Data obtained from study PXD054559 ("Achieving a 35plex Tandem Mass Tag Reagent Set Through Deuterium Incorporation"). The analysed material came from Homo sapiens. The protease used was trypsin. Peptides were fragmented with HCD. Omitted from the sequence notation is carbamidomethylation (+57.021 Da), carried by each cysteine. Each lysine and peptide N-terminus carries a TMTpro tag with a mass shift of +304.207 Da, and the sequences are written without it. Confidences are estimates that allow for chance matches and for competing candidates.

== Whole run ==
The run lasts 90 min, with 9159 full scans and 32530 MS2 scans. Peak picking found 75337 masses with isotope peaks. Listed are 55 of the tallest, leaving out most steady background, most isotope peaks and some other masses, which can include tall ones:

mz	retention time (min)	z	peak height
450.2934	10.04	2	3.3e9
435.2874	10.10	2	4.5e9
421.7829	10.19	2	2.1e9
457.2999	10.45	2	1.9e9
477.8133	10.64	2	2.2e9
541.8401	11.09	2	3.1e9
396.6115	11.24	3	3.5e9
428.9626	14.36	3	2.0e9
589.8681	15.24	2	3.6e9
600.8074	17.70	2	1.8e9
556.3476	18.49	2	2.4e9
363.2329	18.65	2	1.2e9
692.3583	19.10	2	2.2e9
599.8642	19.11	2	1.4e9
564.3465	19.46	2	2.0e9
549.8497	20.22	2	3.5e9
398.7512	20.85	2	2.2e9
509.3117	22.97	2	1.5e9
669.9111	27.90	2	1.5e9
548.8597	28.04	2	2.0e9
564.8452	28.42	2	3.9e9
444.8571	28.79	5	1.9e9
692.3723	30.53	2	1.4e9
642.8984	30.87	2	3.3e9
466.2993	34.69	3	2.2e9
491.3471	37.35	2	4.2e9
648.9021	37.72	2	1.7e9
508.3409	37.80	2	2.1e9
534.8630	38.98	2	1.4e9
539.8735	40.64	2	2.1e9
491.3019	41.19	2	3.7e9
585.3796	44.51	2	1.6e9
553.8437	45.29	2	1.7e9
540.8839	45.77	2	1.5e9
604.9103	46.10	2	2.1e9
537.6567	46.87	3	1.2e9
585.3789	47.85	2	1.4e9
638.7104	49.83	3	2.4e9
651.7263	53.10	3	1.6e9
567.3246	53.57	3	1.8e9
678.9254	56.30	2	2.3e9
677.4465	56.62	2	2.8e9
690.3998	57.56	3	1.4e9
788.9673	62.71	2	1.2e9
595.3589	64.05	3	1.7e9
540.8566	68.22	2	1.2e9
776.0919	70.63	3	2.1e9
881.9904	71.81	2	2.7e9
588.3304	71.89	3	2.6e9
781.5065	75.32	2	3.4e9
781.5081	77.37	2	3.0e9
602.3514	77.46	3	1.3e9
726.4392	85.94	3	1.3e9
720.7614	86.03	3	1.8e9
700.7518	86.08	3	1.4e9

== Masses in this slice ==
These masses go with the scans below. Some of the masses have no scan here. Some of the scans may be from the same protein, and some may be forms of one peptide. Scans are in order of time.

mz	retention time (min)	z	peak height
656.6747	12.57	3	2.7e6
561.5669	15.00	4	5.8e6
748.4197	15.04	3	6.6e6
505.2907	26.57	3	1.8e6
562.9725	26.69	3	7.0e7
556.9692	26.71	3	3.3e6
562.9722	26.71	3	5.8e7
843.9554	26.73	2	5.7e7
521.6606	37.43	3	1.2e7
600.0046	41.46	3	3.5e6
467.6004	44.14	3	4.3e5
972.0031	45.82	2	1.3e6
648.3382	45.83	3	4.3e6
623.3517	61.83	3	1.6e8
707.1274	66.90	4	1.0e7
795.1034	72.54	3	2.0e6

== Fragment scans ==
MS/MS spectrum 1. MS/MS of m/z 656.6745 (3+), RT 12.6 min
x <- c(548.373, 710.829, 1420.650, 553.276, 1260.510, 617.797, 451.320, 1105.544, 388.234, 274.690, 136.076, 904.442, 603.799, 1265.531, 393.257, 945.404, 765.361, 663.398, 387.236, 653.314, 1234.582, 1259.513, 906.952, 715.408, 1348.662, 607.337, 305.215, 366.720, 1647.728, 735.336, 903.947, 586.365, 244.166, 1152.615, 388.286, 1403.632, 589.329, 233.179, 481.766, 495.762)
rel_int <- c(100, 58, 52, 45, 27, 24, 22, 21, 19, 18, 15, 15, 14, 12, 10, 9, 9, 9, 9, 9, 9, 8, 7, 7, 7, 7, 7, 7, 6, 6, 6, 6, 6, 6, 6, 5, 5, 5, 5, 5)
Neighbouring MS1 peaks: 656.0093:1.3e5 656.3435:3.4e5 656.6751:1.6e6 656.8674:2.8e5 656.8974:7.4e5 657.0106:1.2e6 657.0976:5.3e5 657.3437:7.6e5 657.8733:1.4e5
Explained peaks: 451.320 is y1+ +K | 548.373 is y2+ +P | 274.690 is y2++ | 663.398 is y3+ +D | 366.720 is b4++ | 495.762 is b6++ +EE | 1105.544 is b7+ +D | 553.276 is b7++ | 1234.582 is b8+ +E | 617.797 is b8++ | 653.314 is b9++ +A | 1420.650 is b10+ +D | 710.829 is b10++ | 586.365 is b3-NH3+ | 715.408 is b4-NH3+ | 1403.632 is b10-NH3+ | 305.215 is intact tag
Proposed sequence: RAAEEEDEADPK (0.99)
Source protein: Parathymosin (PTMS, P20962)

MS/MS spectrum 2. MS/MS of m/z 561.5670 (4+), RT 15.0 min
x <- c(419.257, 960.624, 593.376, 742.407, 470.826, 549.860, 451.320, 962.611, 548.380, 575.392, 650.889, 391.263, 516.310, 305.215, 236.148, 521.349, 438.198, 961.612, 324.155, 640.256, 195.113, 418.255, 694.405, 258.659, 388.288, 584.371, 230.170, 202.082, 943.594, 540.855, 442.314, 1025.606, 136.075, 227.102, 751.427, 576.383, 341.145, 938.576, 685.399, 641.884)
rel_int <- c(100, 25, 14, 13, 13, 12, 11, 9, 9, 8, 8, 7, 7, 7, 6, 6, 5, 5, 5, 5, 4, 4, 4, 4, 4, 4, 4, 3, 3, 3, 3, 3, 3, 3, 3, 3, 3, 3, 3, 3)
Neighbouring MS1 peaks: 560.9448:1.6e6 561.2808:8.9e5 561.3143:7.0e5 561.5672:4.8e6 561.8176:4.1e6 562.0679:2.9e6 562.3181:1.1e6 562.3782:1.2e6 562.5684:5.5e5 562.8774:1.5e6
Explained peaks: 451.320 is y1+ +K | 442.314 is y2++ +K | 470.826 is y3++ +G | 521.349 is y4++ +T | 549.860 is y5++ +G | 593.376 is y6++ +S | 650.889 is y7++ +D | 694.405 is y8++ +S | 751.427 is y9++ +N | 419.257 is b1+ +N | 516.310 is b2+ +P | 742.407 is b4+ +PE | 540.855 is y5-H2O++ | 584.371 is y6-H2O++ | 641.884 is y7-H2O++ | 685.399 is y8-H2O++ | 391.263 is a1+ | 195.113 is int PP | 202.082 is int NS | 227.102 is int PE | 324.155 is int PPE | 341.145 is int PEN | 438.198 is int PPEN | 640.256 is int PPENSD | 305.215 is intact tag
Proposed sequence: NPPENSDSGTGKK (0.99)
Source protein: Eukaryotic translation initiation factor 5 (EIF5, P55010)

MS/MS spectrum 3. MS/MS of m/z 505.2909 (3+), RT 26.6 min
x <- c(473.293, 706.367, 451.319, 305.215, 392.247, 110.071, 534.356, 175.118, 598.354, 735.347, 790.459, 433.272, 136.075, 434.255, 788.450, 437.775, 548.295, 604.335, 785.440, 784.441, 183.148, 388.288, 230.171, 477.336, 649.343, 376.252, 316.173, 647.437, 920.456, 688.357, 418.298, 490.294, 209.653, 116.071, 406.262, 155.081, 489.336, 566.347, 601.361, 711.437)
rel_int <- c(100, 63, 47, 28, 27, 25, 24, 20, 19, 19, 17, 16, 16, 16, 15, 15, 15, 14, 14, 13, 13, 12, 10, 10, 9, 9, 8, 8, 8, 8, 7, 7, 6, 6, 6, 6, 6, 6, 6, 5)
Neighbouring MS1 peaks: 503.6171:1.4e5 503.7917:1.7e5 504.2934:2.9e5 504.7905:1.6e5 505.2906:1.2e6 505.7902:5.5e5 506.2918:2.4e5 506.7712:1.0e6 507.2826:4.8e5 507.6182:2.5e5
Explained peaks: 451.319 is y1+ +K | 598.354 is y2+ +M[Oxidation] | 711.437 is y3+ +L | 433.272 is b1+ +Q | 548.295 is b2+ +D | 649.343 is b3+ +T | 706.367 is b4+ +G | 534.356 is y2-CH4SO+ | 647.437 is y3-CH4SO+ | 688.357 is b4-H2O+ | 305.215 is intact tag
Proposed sequence: QDTGPLM[Oxidation]K (0.99)
Source protein: DNA-directed RNA polymerase II subunit RPB1 (POLR2A, P24928)

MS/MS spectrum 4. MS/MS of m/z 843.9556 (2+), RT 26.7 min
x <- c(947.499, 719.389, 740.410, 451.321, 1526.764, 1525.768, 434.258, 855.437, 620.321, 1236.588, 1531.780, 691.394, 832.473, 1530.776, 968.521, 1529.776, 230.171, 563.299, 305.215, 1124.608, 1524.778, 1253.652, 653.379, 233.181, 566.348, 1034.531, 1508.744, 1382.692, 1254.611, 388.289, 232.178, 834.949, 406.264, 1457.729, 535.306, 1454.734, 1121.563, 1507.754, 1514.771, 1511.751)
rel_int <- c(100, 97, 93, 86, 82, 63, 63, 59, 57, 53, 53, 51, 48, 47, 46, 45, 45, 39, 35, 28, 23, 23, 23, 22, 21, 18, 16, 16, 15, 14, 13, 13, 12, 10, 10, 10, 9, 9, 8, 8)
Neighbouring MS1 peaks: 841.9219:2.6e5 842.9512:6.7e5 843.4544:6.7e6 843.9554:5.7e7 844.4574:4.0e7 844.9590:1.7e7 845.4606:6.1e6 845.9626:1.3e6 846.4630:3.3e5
Explained peaks: 451.321 is y1+ +K | 566.348 is y2+ +D | 653.379 is y3+ +S | 740.410 is y4+ +S | 855.437 is y5+ +D | 968.521 is y6+ +I | 1124.608 is y8+ +GV | 1253.652 is y9+ +E | 434.258 is b1+ +E | 563.299 is b2+ +E | 620.321 is b3+ +G | 719.389 is b4+ +V | 832.473 is b5+ +I | 947.499 is b6+ +D | 1034.531 is b7+ +S | 1121.563 is b8+ +S | 1236.588 is b9+ +D | 406.264 is a1+ | 535.306 is a2+ | 691.394 is a4+ | 834.949 is parent-H2O++ | 305.215 is intact tag
Proposed sequence: EEGVIDSSDK (0.99)
Source protein: Eukaryotic translation initiation factor 5 (EIF5, P55010)

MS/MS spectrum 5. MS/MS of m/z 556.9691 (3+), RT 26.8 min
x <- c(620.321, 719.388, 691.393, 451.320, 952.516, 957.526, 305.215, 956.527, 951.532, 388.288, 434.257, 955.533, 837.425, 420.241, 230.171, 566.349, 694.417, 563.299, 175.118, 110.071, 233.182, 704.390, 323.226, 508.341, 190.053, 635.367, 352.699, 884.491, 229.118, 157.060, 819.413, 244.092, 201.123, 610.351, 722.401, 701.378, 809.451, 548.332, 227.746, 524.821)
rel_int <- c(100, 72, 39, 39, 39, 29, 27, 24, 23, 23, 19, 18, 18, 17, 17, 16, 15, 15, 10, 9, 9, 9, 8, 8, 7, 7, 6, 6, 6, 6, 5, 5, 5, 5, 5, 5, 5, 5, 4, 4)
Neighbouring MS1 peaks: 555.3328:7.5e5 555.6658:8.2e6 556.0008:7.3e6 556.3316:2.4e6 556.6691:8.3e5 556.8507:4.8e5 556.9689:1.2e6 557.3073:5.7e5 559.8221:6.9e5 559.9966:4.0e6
Against scan 4, this peptide measures about 18.01 Da lighter. Recurring here: that scan's b1+, b2+, b3+, b4+, y1+ and y2+. Shifted by that mass: scan 4's y3+ to 635.367, y4+ to 722.401, y5+ to 837.425.
Explained peaks: 451.320 is y1+ +K | 566.349 is y2+ +D | 635.367 is y3+ +S[Dehydrated] | 722.401 is y4+ +S | 837.425 is y5+ +D | 434.257 is b1+ +E | 563.299 is b2+ +E | 620.321 is b3+ +G | 719.388 is b4+ +V | 548.332 is y2-H2O+ | 704.390 is y4-H2O+ | 352.699 is y4-H2O++ | 819.413 is y5-H2O+ | 701.378 is b4-H2O+ | 691.393 is a4+ | 157.060 is int SS[Dehydrated] | 201.123 is int ID-CO | 229.118 is int ID | 305.215 is intact tag
Proposed sequence: EEGVIDSS[Dehydrated]DK (0.65) / EEGVIDS[Dehydrated]SDK (0.15) / EEGVIDSSD[Dehydrated]K (0.05)
Source protein: Eukaryotic translation initiation factor 5 (EIF5, P55010)

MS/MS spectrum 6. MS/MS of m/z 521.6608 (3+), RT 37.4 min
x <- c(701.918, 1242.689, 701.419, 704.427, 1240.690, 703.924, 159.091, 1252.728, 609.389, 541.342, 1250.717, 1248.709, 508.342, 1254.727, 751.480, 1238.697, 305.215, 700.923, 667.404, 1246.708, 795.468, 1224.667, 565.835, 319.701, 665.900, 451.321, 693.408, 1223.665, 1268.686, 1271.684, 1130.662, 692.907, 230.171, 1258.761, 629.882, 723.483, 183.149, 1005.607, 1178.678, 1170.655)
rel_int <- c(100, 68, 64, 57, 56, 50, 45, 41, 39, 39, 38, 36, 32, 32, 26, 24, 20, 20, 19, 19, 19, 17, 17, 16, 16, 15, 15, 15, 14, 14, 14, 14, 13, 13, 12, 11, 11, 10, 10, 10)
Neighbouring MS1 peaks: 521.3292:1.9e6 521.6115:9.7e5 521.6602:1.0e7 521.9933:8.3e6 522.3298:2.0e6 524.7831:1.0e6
Explained peaks: 451.321 is y1+ +K | 508.342 is y2+ +G | 609.389 is y3+ +T | 795.468 is y4+ +W | 1005.607 is y6+ +PL | 541.342 is b2-NH3+ | 319.701 is b3-NH3++ | 751.480 is b4-NH3+ | 159.091 is Imm-W | 305.215 is intact tag
Proposed sequence: PRPLWTGK (0.99)
Source protein: DNA-directed RNA polymerase II subunit RPB1 (POLR2A, P24928)

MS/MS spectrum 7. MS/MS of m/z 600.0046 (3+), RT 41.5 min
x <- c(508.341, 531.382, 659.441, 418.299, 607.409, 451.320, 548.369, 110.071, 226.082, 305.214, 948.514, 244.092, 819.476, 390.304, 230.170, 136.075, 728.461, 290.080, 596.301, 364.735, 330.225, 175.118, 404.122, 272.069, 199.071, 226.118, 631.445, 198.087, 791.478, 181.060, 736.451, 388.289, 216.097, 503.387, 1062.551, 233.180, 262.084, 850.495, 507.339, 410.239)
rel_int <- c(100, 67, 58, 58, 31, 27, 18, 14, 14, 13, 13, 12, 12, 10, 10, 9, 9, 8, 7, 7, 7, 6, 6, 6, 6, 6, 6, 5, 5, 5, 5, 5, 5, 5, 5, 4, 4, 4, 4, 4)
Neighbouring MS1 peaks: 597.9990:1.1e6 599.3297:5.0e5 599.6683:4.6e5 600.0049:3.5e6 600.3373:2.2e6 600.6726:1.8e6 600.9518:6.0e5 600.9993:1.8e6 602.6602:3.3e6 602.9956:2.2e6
Explained peaks: 451.320 is y1+ +K | 508.341 is y2+ +G | 607.409 is y3+ +V | 736.451 is y4+ +E | 850.495 is y5+ +N | 418.299 is b1+ +L | 531.382 is b2+ +I | 659.441 is b3+ +Q | 819.476 is b4+ +C | 948.514 is b5+ +E | 1062.551 is b6+ +N | 390.304 is a1+ | 503.387 is a2+ | 631.445 is a3+ | 791.478 is a4+ | 216.097 is int EN-CO | 226.082 is int EN-H2O | 244.092 is int EN | 262.084 is int CE-CO | 272.069 is int CE-H2O | 290.080 is int CE | 404.122 is int CEN | 305.214 is intact tag
Proposed sequence: LIQCENEVGK (0.99)
Source protein: Nonsense-mediated mRNA decay factor SMG7 (SMG7, Q92540)

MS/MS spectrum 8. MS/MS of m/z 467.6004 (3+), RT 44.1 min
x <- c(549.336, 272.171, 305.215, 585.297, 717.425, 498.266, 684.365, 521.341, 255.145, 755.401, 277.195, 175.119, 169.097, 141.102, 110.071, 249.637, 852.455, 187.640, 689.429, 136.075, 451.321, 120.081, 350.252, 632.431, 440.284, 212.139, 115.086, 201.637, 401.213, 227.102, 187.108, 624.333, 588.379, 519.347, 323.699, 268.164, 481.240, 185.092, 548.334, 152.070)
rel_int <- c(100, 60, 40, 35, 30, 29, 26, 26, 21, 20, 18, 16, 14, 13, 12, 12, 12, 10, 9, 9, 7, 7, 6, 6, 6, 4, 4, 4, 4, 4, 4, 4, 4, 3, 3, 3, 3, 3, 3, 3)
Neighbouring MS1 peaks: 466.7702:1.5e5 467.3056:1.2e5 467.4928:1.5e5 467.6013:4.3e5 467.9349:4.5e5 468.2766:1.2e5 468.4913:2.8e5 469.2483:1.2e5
Explained peaks: 175.119 is y1+ +R | 272.171 is y2+ +P | 401.213 is y3+ +E | 498.266 is y4+ +P | 249.637 is y4++ | 585.297 is y5+ +S | 684.365 is y6+ +V | 755.401 is y7+ +A | 852.455 is y8+ +P | 549.336 is b2+ +PF | 717.425 is b4+ +PA | 255.145 is y2-NH3+ | 481.240 is y4-NH3+ | 521.341 is a2+ | 689.429 is a4+ | 141.102 is int PA-CO | 169.097 is int PA | 185.092 is int SP | 187.108 is int VS | 227.102 is int PE | 268.164 is int PAV | 120.081 is Imm-F | 305.215 is intact tag
Proposed sequence: PFPAVSPEPR (0.99)
Source protein: Chromosome alignment-maintaining phosphoprotein 1 (CHAMP1, Q96JM3)

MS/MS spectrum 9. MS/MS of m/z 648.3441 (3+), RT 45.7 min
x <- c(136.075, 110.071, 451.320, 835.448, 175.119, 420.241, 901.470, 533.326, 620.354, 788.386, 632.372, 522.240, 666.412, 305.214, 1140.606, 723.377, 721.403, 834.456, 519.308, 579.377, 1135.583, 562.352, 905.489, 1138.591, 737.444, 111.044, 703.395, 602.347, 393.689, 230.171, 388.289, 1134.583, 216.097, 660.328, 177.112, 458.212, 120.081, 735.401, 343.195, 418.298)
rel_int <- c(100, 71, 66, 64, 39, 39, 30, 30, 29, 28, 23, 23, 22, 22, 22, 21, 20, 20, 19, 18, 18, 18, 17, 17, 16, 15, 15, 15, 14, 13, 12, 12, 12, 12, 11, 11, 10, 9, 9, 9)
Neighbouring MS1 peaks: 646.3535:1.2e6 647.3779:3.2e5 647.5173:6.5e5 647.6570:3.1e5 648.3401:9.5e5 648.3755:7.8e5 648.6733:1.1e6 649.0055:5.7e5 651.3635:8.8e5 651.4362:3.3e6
Explained peaks: 175.119 is y1+ +R | 660.328 is y5+ | 788.386 is y6+ +Q | 901.470 is y7+ +I | 420.241 is b1+ +D | 519.308 is b2+ +V | 834.456 is b5+ +LSN[Deamidated] | 905.489 is b6+ +A | 1138.591 is b8-NH3+ | 110.071 is Imm-H | 305.214 is intact tag
Proposed sequence: DVLSN[Deamidated]AHIQNELER (0.95)
Source protein: DNA-directed RNA polymerase II subunit RPB1 (POLR2A, P24928)

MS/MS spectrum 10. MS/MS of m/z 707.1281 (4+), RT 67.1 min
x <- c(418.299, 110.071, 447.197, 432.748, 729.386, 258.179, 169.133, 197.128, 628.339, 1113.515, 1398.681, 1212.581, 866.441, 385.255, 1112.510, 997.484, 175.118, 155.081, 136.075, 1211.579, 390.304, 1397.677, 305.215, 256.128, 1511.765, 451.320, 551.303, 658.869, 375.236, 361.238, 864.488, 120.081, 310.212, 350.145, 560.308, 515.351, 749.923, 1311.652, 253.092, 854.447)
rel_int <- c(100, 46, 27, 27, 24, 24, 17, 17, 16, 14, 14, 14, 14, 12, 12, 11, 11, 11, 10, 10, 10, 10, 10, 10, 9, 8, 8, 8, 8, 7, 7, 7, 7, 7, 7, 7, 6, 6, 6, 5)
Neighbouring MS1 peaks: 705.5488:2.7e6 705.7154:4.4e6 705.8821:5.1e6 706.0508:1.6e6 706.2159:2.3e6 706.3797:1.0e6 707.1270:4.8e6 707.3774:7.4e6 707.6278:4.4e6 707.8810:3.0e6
Explained peaks: 175.118 is y1+ +R | 385.255 is y3+ +PL | 628.339 is y6+ +GGE | 729.386 is y7+ +T | 866.441 is y8+ +H | 997.484 is y9+ +M | 1112.510 is y10+ +D | 1211.579 is y11+ +V | 1397.677 is y13+ +SV | 418.299 is b1+ +L | 515.351 is b2+ +P | 375.236 is b4++ +PH | 864.488 is b5+ +D | 432.748 is b5++ | 560.308 is b8++ +PGT | 551.303 is b8-H2O++ | 390.304 is a1+ | 155.081 is int PG | 169.133 is int PV-CO | 197.128 is int PV | 253.092 is int HD | 256.128 is int PGT | 310.212 is int PVL | 350.145 is int PHD | 447.197 is int PPHD | 110.071 is Imm-H | 305.215 is intact tag | 1113.515 is y10+ iso1 | 1212.581 is y11+ iso1 | 1398.681 is y13+ iso1
Proposed sequence: LPPHDPGTPVLSVVDMHTGGEPLR (0.99)
Source protein: Trans-3-hydroxy-L-proline dehydratase (L3HYPDH, Q96EM0)

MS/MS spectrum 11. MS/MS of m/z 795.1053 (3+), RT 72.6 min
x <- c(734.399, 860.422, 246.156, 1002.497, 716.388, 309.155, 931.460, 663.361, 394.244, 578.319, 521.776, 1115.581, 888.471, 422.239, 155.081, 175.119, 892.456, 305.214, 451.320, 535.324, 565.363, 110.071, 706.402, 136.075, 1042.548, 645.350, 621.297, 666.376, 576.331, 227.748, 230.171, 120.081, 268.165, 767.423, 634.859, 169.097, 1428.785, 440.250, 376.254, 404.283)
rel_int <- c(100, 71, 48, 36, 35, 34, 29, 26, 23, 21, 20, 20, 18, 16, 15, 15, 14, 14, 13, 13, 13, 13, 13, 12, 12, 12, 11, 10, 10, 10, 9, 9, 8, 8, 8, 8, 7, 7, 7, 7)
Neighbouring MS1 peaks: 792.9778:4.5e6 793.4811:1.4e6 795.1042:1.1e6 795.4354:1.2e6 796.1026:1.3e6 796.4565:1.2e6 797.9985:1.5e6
Explained peaks: 175.119 is y1+ +R | 246.156 is y2+ +A | 621.297 is y5+ +PYD | 860.422 is y8+ +PAA | 931.460 is y9+ +A | 1002.497 is y10+ +A | 1115.581 is y11+ +L | 376.254 is b1+ +A | 576.331 is b3+ +EA | 663.361 is b4+ +S | 734.399 is b5+ +A | 888.471 is b7+ +PG | 1042.548 is b9+ +PG | 645.350 is b4-H2O+ | 716.388 is b5-H2O+ | 706.402 is a5+ | 155.081 is int PG | 169.097 is int AP | 268.165 is int PGL | 309.155 is int PGPG | 422.239 is int PGPGL | 535.324 is int PGPGLL | 136.075 is Imm-Y | 305.214 is intact tag
Proposed sequence: AEASAPGPGLLLAAPAAPYDAR (0.99)
Source protein: Chromobox protein homolog 6 (CBX6, O95503)

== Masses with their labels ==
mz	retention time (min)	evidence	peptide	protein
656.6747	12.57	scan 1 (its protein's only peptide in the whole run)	RAAEEEDEADPK	PTMS (rests on one peptide)
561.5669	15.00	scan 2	NPPENSDSGTGKK	EIF5
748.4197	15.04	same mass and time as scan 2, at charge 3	NPPENSDSGTGKK	EIF5
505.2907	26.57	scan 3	QDTGPLM[Oxidation]K	POLR2A
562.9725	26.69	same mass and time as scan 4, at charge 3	EEGVIDSSDK	EIF5
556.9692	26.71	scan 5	EEGVIDSS[Dehydrated]DK (site uncertain)	EIF5
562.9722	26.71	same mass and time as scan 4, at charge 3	EEGVIDSSDK	EIF5
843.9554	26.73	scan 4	EEGVIDSSDK	EIF5
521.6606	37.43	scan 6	PRPLWTGK	POLR2A
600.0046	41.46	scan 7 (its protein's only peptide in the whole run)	LIQCENEVGK	SMG7 (rests on one peptide)
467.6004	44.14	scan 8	PFPAVSPEPR	CHAMP1
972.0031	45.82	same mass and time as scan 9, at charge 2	DVLSN[Deamidated]AHIQNELER	POLR2A
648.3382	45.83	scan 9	DVLSN[Deamidated]AHIQNELER	POLR2A
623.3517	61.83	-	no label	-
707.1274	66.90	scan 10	LPPHDPGTPVLSVVDMHTGGEPLR	L3HYPDH
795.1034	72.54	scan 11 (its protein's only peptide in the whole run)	AEASAPGPGLLLAAPAAPYDAR	CBX6 (rests on one peptide)

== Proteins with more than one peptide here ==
- Scans 2, 4 and 5: 2 peptides of Eukaryotic translation initiation factor 5 (EIF5, P55010). These scans cover residues 144-156 and 252-261 of its 431 residues.
- Scans 3, 6 and 9: 3 peptides of DNA-directed RNA polymerase II subunit RPB1 (POLR2A, P24928). These scans cover residues 582-589, 941-954 and 1422-1429 of its 1970 residues.